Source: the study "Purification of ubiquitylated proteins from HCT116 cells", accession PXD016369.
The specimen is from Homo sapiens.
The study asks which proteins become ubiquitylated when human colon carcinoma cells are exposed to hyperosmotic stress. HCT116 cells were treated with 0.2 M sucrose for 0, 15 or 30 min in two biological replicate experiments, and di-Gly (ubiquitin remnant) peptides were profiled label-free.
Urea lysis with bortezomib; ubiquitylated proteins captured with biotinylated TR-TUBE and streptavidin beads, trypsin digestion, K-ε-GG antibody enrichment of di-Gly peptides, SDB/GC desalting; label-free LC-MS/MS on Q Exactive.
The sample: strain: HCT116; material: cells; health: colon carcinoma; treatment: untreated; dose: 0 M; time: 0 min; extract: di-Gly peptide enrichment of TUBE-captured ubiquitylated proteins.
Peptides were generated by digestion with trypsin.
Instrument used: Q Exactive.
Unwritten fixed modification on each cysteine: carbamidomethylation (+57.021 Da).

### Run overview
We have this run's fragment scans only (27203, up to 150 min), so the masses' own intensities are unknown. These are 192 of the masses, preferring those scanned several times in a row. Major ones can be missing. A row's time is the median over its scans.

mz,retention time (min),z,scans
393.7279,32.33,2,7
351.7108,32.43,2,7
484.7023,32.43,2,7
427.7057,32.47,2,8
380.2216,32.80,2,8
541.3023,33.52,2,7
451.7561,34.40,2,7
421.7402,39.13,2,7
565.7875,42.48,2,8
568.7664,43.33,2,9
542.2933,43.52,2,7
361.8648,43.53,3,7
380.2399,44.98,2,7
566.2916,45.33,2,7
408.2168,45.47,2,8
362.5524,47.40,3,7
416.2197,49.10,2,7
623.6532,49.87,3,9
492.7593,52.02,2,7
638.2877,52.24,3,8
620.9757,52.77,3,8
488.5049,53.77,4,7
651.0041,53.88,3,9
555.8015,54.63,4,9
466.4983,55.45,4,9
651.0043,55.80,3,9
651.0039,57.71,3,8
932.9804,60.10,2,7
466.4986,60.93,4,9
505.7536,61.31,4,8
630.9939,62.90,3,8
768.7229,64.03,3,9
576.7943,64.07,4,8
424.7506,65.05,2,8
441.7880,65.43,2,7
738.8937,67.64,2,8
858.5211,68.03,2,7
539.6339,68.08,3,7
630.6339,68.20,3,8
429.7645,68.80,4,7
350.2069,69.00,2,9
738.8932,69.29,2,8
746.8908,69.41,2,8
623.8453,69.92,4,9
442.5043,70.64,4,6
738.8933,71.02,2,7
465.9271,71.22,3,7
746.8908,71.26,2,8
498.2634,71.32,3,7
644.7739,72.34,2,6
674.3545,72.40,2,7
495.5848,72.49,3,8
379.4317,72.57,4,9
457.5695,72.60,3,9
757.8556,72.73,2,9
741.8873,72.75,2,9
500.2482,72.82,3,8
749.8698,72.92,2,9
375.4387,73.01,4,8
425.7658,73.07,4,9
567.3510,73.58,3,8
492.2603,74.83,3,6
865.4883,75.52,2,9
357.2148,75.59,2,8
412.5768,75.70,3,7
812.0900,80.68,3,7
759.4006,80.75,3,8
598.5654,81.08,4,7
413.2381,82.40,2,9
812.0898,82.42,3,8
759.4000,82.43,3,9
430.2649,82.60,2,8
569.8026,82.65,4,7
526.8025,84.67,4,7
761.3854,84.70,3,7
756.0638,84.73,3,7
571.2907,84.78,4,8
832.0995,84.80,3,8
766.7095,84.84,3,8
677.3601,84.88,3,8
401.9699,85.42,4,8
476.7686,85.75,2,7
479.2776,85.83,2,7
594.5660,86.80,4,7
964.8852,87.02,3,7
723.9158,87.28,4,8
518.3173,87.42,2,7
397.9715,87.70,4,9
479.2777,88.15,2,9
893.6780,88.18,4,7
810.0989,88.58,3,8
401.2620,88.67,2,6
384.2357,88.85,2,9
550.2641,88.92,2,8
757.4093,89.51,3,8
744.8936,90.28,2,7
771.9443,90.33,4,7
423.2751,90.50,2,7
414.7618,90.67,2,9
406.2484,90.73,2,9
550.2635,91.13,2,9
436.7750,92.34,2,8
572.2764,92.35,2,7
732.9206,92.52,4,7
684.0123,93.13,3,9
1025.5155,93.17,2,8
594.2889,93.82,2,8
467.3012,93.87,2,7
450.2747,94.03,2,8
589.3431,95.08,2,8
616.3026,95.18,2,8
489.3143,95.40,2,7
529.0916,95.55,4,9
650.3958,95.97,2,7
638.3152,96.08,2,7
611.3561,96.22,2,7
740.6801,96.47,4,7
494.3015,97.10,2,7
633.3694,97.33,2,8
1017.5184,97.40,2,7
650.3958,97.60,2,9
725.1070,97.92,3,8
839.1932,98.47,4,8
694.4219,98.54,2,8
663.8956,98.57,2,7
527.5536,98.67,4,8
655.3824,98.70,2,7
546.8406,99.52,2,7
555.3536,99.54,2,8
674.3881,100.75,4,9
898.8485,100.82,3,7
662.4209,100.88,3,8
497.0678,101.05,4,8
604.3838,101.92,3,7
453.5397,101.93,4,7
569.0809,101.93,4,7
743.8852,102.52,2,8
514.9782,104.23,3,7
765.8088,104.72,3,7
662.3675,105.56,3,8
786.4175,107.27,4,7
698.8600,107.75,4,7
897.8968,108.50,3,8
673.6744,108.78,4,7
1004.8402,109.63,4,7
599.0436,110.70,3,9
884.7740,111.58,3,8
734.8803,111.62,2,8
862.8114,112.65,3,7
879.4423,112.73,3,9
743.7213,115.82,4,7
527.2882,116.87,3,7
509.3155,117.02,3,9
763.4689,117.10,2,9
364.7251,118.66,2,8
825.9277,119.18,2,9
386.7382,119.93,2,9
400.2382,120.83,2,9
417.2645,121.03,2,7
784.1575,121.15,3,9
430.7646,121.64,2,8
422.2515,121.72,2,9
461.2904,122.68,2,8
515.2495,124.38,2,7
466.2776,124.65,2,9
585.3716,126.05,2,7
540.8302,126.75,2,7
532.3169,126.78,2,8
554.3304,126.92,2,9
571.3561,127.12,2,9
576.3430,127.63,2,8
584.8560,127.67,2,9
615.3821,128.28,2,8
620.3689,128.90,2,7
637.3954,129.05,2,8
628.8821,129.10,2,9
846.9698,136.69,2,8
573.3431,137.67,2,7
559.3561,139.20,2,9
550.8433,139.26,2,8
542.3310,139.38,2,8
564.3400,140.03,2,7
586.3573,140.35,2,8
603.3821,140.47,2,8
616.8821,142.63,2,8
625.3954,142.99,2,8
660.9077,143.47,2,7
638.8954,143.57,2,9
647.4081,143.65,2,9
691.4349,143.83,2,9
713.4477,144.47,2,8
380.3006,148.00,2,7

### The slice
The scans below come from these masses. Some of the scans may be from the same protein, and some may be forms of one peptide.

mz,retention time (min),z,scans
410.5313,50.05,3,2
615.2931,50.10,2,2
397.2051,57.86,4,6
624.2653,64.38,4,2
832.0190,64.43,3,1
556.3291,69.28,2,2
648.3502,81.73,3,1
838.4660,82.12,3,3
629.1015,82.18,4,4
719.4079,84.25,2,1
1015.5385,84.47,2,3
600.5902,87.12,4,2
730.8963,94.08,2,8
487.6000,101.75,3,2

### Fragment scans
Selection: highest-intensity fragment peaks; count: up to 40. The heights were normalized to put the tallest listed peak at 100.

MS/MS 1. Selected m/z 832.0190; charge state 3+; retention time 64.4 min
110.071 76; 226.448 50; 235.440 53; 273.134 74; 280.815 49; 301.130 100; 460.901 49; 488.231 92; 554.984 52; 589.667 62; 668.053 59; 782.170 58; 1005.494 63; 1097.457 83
Annotated peaks:
y4: 488.23
y16++: 1097.46
b2 +HY: 301.13
a2: 273.13
imm H: 110.07
Call: HYCGKCCLTYCFNK[+114.0429]PEDK
ID confidence: 0.30
Not ruled out: HYCGK[+114.0429]CCLTYCFNKPEDK (prob. 0.30); anything else (prob. 0.40)
Localization is not certain.
Protein: Ubiquitin-ribosomal protein eS31 fusion protein (RPS27A, P62979), if the peptide is right

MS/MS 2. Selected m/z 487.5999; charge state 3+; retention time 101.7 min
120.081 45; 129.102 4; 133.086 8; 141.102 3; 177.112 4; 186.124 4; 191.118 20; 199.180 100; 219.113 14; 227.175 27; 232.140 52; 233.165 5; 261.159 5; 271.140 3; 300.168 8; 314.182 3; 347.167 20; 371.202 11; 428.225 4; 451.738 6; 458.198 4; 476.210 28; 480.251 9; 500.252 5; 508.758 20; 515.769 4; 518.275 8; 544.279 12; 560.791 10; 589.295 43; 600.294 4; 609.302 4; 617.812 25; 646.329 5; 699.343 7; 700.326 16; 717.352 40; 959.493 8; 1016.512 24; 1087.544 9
Annotated peaks:
y2 +GR: 232.14
y3 +D: 347.17
y4 +E: 476.21
y5 +L: 589.30
y6 +Q: 717.35
y7 +K[+114.0429]: 959.49
y7++: 480.25
y8 +G: 1016.51
y8++: 508.76
y9 +A: 1087.54
y9++: 544.28
y10++ +F: 617.81
b2 +LI: 227.18
y4-H2O: 458.20
y6-H2O: 699.34
y6-NH3: 700.33
y10-NH3++: 609.30
a2: 199.18
int(FA-CO): 191.12
int(FA): 219.11
int(IF-CO): 233.17
int(IF): 261.16
int(GK[+114.0429]): 300.17
int(K[+114.0429]Q): 371.20
int(GK[+114.0429]Q): 428.23
int(FAGK[+114.0429]): 518.28
imm F: 120.08
Call: LIFAGK[+114.0429]QLEDGR
ID confidence: 0.99
Protein: Ubiquitin-ribosomal protein eS31 fusion protein (RPS27A, P62979) (or a close relative)

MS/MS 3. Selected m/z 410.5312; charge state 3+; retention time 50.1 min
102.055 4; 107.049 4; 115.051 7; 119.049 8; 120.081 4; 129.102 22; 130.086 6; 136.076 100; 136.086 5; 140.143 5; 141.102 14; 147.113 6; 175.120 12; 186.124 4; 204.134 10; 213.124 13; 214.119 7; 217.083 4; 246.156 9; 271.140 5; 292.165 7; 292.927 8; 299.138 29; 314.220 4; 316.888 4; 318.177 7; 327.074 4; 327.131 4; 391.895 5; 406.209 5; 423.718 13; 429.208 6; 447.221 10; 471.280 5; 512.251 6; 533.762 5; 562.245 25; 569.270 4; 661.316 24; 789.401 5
Annotated peaks:
y1 +K: 147.11
y2 +G: 204.13
y3 +N: 318.18
y4 +E: 447.22
y5 +D: 562.25
y6 +V: 661.32
y8++ +YK[+114.0429]: 533.76
b2 +YY: 327.13
b3 +K[+114.0429]: 569.27
y1-H2O: 129.10
y1-NH3: 130.09
y2-H2O: 186.12
y4-H2O: 429.21
a2: 299.14
int(YK[+114.0429]): 406.21
imm E: 102.06
imm Y: 136.08
Call: YYK[+114.0429]VDENGK
ID confidence: 0.99
Protein: Ubiquitin-ribosomal protein eS31 fusion protein (RPS27A, P62979)

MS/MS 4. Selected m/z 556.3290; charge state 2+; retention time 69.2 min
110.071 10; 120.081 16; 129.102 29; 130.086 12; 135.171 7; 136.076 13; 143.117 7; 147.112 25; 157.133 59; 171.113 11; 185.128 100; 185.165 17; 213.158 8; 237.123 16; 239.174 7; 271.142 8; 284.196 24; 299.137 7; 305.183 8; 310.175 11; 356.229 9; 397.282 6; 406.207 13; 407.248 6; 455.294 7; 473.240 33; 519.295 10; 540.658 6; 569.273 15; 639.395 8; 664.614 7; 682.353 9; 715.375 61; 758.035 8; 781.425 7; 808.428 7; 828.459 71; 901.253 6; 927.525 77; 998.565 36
Annotated peaks:
y1 +K: 147.11
y2 +Y: 310.18
y3 +Y: 473.24
y4 +K[+114.0429]: 715.38
y5 +L: 828.46
y6 +V: 927.53
y7 +A: 998.57
b2 +LA: 185.13
b3 +V: 284.20
b4 +L: 397.28
y1-H2O: 129.10
y1-NH3: 130.09
a2: 157.13
int(AV-CO): 143.12
int(AV): 171.11
int(VL-CO): 185.17
int(VL): 213.16
int(LK[+114.0429]): 356.23
int(K[+114.0429]Y): 406.21
int(VLK[+114.0429]): 455.29
int(LK[+114.0429]Y): 519.30
int(K[+114.0429]YY): 569.27
int(LK[+114.0429]YY): 682.35
imm Y: 136.08
Call: LAVLK[+114.0429]YYK
ID confidence: 0.99
Protein: Ubiquitin-ribosomal protein eS31 fusion protein (RPS27A, P62979)

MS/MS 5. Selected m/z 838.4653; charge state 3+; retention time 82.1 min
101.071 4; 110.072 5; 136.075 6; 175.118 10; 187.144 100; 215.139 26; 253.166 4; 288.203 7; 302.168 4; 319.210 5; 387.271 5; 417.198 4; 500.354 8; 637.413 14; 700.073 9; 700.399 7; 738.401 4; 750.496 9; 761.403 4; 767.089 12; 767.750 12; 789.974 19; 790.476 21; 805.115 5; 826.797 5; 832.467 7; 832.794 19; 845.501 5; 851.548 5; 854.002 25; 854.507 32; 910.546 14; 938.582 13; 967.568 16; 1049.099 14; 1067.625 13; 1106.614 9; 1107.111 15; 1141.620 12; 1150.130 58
Annotated peaks:
y1 +R: 175.12
y2 +L: 288.20
y12++: 789.97
y13++ +Q: 854.00
y14++ +I: 910.55
y15++ +N: 967.57
y16++ +Y: 1049.10
y17++ +D: 1106.61
y18++ +S: 1150.13
y18+++: 767.09
b2 +TL: 215.14
b3 +S: 302.17
b4 +D: 417.20
y18-NH3++: 1141.62
a2: 187.14
prec-H2O+++: 832.47
prec-NH3+++: 832.79
imm Q: 101.07
imm H: 110.07
imm Y: 136.08
y12++ isotope: 790.48
y13++ isotope: 854.51
y17++ isotope: 1107.11
Call: TLSDYNIQK[+114.0429]ESTLHLVLRLR
ID confidence: 0.90
Protein: Ubiquitin-ribosomal protein eS31 fusion protein (RPS27A, P62979) (or a close relative)

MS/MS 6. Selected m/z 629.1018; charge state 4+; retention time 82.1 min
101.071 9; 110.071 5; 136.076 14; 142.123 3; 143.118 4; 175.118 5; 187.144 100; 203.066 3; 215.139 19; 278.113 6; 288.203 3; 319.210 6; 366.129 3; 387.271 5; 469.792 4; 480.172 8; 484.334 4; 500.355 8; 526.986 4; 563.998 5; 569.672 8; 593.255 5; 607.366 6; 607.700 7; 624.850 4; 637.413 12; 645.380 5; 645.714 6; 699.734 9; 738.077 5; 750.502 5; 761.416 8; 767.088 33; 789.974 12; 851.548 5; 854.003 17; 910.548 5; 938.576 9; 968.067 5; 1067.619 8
Same neutral mass as scan 5, in a different charge state and at about the same time. Recurring here: scan 5's b2, y1, y2, y12++, y13++, y14++ and y18+++.
Annotated peaks:
y1 +R: 175.12
y2 +L: 288.20
y12++: 789.97
y12+++: 526.99
y13++ +Q: 854.00
y13+++: 569.67
y14++ +I: 910.55
y14+++: 607.37
y15+++ +N: 645.38
y16+++ +Y: 699.73
y17+++ +D: 738.08
y18+++ +S: 767.09
b2 +TL: 215.14
a2: 187.14
prec-NH3++++: 624.85
int(SD): 203.07
int(YN): 278.11
int(SDY): 366.13
int(SDYN): 480.17
imm Q: 101.07
imm H: 110.07
imm Y: 136.08
y14+++ isotope: 607.70
y15+++ isotope: 645.71
Call: TLSDYNIQK[+114.0429]ESTLHLVLRLR
ID confidence: 0.90
Protein: Ubiquitin-ribosomal protein eS31 fusion protein (RPS27A, P62979) (or a close relative)

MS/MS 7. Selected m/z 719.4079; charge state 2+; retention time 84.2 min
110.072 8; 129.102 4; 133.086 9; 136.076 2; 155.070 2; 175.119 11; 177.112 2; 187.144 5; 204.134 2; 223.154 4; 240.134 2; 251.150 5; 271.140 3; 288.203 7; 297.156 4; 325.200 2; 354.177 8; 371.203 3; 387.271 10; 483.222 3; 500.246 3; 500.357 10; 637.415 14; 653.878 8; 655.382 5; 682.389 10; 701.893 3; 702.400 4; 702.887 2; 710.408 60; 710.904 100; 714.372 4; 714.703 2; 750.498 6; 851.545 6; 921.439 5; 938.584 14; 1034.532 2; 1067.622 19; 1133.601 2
Annotated peaks:
y1 +R: 175.12
y2 +L: 288.20
y3 +V: 387.27
y4 +L: 500.36
y5 +H: 637.42
y6 +L: 750.50
y7 +T: 851.55
y8 +S: 938.58
y9 +E: 1067.62
y10++ +K[+114.0429]: 655.38
b2 +QK[+114.0429]: 371.20
b3 +E: 500.25
b2-NH3: 354.18
b3-NH3: 483.22
b7-NH3: 921.44
b8-NH3: 1034.53
b9-NH3: 1133.60
prec-H2O++: 710.41
prec-NH3++: 710.90
int(LH-CO): 223.15
int(LH): 251.15
imm H: 110.07
Call: QK[+114.0429]ESTLHLVLR
ID confidence: 0.90
Protein: Ubiquitin-ribosomal protein eS31 fusion protein (RPS27A, P62979) (or a close relative)

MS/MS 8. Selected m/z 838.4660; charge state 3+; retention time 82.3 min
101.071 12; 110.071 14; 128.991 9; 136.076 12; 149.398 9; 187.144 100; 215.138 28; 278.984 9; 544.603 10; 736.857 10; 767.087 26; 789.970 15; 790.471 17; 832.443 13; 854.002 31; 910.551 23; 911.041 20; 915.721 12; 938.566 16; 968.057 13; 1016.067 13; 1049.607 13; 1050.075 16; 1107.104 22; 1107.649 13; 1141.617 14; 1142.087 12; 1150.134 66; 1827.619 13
Annotated peaks:
y12++: 789.97
y13++ +Q: 854.00
y14++ +I: 910.55
y18++: 1150.13
y18+++: 767.09
b2 +TL: 215.14
y18-NH3++: 1141.62
a2: 187.14
prec-H2O+++: 832.44
imm Q: 101.07
imm H: 110.07
imm Y: 136.08
y12++ isotope: 790.47
Call: TLSDYNIQK[+114.0317]ESTLHLVLRLR
ID confidence: 0.35
Not ruled out: anything else (prob. 0.65)
Protein: Ubiquitin-ribosomal protein eS31 fusion protein (RPS27A, P62979) (or a close relative), if the peptide is right

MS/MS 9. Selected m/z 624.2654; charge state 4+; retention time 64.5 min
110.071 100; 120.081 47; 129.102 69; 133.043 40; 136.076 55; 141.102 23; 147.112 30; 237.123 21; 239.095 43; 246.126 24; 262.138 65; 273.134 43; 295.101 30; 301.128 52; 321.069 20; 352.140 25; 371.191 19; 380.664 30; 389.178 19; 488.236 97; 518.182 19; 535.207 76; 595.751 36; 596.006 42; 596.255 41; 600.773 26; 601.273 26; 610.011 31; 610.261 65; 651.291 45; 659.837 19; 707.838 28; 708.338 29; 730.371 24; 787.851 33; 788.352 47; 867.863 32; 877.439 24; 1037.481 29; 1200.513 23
Annotated peaks:
y1 +K: 147.11
y2 +D: 262.14
y4 +PE: 488.24
y6 +NK: 730.37
y7 +F: 877.44
y8 +C: 1037.48
y9 +Y: 1200.51
y9++: 600.77
y10++ +T: 651.29
y11++ +L: 707.84
y12++ +C: 787.85
y13++ +C: 867.86
b2 +HY: 301.13
b4 +CG: 518.18
b5++ +K[+114.0429]: 380.66
y1-H2O: 129.10
a2: 273.13
int(CC): 321.07
imm H: 110.07
imm F: 120.08
imm C(cam): 133.04
imm Y: 136.08
y9++ isotope: 601.27
y11++ isotope: 708.34
y12++ isotope: 788.35
Call: HYCGK[+114.0429]CCLTYCFNKPEDK
ID confidence: 0.99
Protein: Ubiquitin-ribosomal protein eS31 fusion protein (RPS27A, P62979)

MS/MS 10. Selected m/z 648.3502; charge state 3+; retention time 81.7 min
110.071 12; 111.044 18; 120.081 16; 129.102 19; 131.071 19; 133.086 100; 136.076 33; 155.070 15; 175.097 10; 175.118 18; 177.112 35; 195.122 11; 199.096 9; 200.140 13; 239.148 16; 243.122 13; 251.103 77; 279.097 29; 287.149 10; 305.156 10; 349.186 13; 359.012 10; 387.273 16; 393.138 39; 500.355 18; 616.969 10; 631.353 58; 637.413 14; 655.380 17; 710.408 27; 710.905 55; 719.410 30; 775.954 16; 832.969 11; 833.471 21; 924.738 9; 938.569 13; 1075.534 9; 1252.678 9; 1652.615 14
Compared with scan 7, this peptide measures about 505.23 Da heavier. The peaks in common include that scan's y1, y3, y4, y5, y8 and y10++.
Annotated peaks:
y1 +R: 175.12
y3 +VL: 387.27
y4 +L: 500.36
y5 +H: 637.41
y8 +STL: 938.57
y10++ +K[+114.0429]E: 655.38
y11++ +Q: 719.41
y12++ +I: 775.95
y13++ +N: 832.97
b2 +DY: 279.10
b3 +N: 393.14
y11-H2O++: 710.41
y11-NH3++: 710.91
a2: 251.10
imm H: 110.07
imm Y: 136.08
y13++ isotope: 833.47
Call: DYNIQK[+114.0429]ESTLHLVLR
ID confidence: 0.99
Protein: Ubiquitin-ribosomal protein eS31 fusion protein (RPS27A, P62979) (or a close relative)

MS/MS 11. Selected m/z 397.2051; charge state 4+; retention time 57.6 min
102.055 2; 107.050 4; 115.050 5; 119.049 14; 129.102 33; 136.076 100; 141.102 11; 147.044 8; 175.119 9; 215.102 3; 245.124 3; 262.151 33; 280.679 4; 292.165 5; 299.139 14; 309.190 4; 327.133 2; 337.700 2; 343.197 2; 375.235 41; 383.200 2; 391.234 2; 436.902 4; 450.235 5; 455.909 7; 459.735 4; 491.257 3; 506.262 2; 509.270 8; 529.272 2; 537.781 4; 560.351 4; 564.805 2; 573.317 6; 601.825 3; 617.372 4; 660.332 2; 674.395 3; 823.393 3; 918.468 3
Against scan 3, the neutral mass is about 356.22 Da heavier. Shared peaks include scan 3's b2. Shifted by that mass: that scan's y2 to 560.35 (y5 here), y3 to 674.40 (y6 here), y5 to 918.47 (y8 here).
Annotated peaks:
y1 +R: 175.12
y2 +S: 262.15
y3 +I: 375.24
y5 +GK: 560.35
y5++: 280.68
y6 +N: 674.40
y6++: 337.70
y8 +DE: 918.47
y8++: 459.74
y9++ +V: 509.27
b2 +YY: 327.13
y2-NH3: 245.12
a2: 299.14
prec+++: 529.27
int(VD): 215.10
imm E: 102.06
imm Y: 136.08
Call: YYK[+114.0429]VDENGKISR
ID confidence: 0.99
Protein: Ubiquitin-ribosomal protein eS31 fusion protein (RPS27A, P62979)

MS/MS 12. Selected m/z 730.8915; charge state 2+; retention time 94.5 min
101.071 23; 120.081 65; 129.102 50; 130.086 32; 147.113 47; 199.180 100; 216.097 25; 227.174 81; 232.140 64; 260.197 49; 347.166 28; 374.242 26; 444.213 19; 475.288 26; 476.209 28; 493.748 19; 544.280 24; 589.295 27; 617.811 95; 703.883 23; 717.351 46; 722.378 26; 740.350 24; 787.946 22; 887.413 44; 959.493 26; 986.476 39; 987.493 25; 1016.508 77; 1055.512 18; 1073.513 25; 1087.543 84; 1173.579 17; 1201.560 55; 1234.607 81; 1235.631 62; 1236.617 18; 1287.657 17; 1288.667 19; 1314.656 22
Same neutral mass as scan 2, at another charge, but 7 min earlier. A modification may sit on another residue here, which would move the fragments between the two sites. The peaks in common include that scan's y4, y5, y6, y7, y8, y9, y9++ and y10++.
Annotated peaks:
y2 +GR: 232.14
y3 +D: 347.17
y4 +E: 476.21
y5 +L: 589.30
y6 +Q: 717.35
y7 +K[+114.0317]: 959.49
y8 +G: 1016.51
y9 +A: 1087.54
y9++: 544.28
y10 +F: 1234.61
y10++: 617.81
b2 +LI: 227.17
b3 +F: 374.24
a2: 199.18
prec-NH3++: 722.38
imm Q: 101.07
imm F: 120.08
Call: LIFAGK[+114.0317]QLEDGR
ID confidence: 0.90
Protein: Ubiquitin-ribosomal protein eS31 fusion protein (RPS27A, P62979) (or a close relative)

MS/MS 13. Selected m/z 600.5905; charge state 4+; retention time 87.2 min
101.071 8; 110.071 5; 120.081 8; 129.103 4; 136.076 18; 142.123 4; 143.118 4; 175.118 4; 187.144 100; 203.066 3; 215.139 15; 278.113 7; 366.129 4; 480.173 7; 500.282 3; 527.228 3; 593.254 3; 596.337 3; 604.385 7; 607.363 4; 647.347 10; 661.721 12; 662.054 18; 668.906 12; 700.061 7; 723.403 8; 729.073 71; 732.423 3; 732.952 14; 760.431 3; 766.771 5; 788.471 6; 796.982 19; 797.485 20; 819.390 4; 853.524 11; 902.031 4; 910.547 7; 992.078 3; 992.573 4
Against scan 5, this peptide measures about 114.04 Da lighter. Recurring here: scan 5's b2 and y1. Moved by the same mass, divided by the ion's charge: scan 5's y12++ to 732.95, y13++ to 796.98, y14++ to 853.52, y15++ to 910.55, y16++ to 992.08.
Annotated peaks:
y1 +R: 175.12
y10++: 604.39
y11++ +E: 668.91
y12++ +K: 732.95
y13++ +Q: 796.98
y14++ +I: 853.52
y15++ +N: 910.55
y15+++: 607.36
y16++ +Y: 992.08
y16+++: 661.72
y17+++ +D: 700.06
y18+++ +S: 729.07
y19+++ +L: 766.77
b2 +TL: 215.14
y13-NH3++: 788.47
y15-NH3++: 902.03
a2: 187.14
prec-NH3++++: 596.34
int(SD): 203.07
int(YN): 278.11
int(SDY): 366.13
int(SDYN): 480.17
imm Q: 101.07
imm H: 110.07
imm Y: 136.08
y16+++ isotope: 662.05
y13++ isotope: 797.49
y16++ isotope: 992.57
Call: TLSDYNIQKESTLHLVLRLR
ID confidence: 0.99
Protein: Ubiquitin-ribosomal protein eS31 fusion protein (RPS27A, P62979) (or a close relative)

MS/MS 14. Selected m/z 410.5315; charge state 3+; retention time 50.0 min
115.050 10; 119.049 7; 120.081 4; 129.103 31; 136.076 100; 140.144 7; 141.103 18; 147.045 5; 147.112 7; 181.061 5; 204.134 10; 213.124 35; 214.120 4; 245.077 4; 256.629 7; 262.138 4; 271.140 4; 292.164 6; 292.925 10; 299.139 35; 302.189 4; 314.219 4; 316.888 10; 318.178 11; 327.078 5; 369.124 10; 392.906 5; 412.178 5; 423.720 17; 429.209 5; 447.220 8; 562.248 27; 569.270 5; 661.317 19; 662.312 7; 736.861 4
Same precursor as scan 3 and at about the same time. Shared peaks include that scan's b3, y1, y2, y3, y4, y5 and y6.
Annotated peaks:
y1 +K: 147.11
y2 +G: 204.13
y3 +N: 318.18
y4 +E: 447.22
y5 +D: 562.25
y6 +V: 661.32
b3 +YYK[+114.0429]: 569.27
y1-H2O: 129.10
y4-H2O: 429.21
a2: 299.14
int(DE): 245.08
imm Y: 136.08
Call: YYK[+114.0429]VDENGK
ID confidence: 0.99
Protein: Ubiquitin-ribosomal protein eS31 fusion protein (RPS27A, P62979)

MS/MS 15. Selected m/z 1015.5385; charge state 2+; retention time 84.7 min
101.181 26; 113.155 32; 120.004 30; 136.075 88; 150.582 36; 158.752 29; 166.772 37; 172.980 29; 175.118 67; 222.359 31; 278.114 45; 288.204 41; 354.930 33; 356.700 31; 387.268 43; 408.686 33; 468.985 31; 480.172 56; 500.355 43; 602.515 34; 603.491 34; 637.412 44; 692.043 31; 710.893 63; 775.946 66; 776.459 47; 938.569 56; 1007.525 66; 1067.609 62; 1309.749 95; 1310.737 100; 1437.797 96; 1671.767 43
Compared with scan 10, the neutral mass is about 87.03 Da heavier. Shared peaks include that scan's y1, y3, y4, y5, y8 and y12++. Moved by the same mass: that scan's b3 to 480.17 (b4 here).
Annotated peaks:
y1 +R: 175.12
y2 +L: 288.20
y3 +V: 387.27
y4 +L: 500.36
y5 +H: 637.41
y8 +STL: 938.57
y9 +E: 1067.61
y10 +K[+114.0429]: 1309.75
y11 +Q: 1437.80
y12++ +I: 775.95
b4: 480.17
y11-NH3++: 710.89
int(YN): 278.11
imm Y: 136.08
Call: SDYNIQK[+114.0429]ESTLHLVLR
ID confidence: 0.99
Protein: Ubiquitin-ribosomal protein eS31 fusion protein (RPS27A, P62979) (or a close relative)

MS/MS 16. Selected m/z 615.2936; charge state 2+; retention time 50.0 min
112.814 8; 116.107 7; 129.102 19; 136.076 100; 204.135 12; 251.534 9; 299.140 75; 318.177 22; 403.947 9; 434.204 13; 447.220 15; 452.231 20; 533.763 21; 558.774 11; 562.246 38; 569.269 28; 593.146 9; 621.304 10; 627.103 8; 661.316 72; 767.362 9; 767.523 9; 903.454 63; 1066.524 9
Same neutral mass as scan 14, in a different charge state and at about the same time. Shared peaks include scan 14's b3, y2, y3, y4, y5 and y6.
Annotated peaks:
y2 +GK: 204.14
y3 +N: 318.18
y4 +E: 447.22
y5 +D: 562.25
y6 +V: 661.32
y7 +K[+114.0429]: 903.45
y7++: 452.23
y8 +Y: 1066.52
y8++: 533.76
b3 +YYK[+114.0429]: 569.27
y1-H2O: 129.10
a2: 299.14
imm Y: 136.08
Call: YYK[+114.0429]VDENGK
ID confidence: 0.99
Protein: Ubiquitin-ribosomal protein eS31 fusion protein (RPS27A, P62979)

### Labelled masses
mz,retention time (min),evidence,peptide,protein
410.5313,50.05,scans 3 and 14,YYK[+114.0429]VDENGK,RPS27A
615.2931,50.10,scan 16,YYK[+114.0429]VDENGK,RPS27A
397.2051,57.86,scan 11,YYK[+114.0429]VDENGKISR,RPS27A
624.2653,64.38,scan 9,HYCGK[+114.0429]CCLTYCFNKPEDK,RPS27A
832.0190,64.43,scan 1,HYCGKCCLTYCFNK[+114.0429]PEDK (only a guess),"RPS27A, if the peptide is right"
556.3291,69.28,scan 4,LAVLK[+114.0429]YYK,RPS27A
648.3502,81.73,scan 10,DYNIQK[+114.0429]ESTLHLVLR,RPS27A (or a close relative)
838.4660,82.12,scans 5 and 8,TLSDYNIQK[+114.0429]ESTLHLVLRLR,RPS27A (or a close relative)
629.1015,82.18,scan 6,TLSDYNIQK[+114.0429]ESTLHLVLRLR,RPS27A (or a close relative)
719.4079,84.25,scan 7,QK[+114.0429]ESTLHLVLR,RPS27A (or a close relative)
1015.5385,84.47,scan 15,SDYNIQK[+114.0429]ESTLHLVLR,RPS27A (or a close relative)
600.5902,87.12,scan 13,TLSDYNIQKESTLHLVLRLR,RPS27A (or a close relative)
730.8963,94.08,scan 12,LIFAGK[+114.0317]QLEDGR,RPS27A (or a close relative)
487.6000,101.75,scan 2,LIFAGK[+114.0429]QLEDGR,RPS27A (or a close relative)

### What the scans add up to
- Scans 2, 3, 4, 5, 6, 7, 9, 10, 11, 12, 13, 14, 15 and 16: 9 peptides of Ubiquitin-ribosomal protein eS31 fusion protein (RPS27A, P62979). These scans cover residues 43-74, 100-116 and 139-156 of its 156 residues. 5 of the peptides could also come from a close relative. Scans 1 and 8 may belong here too.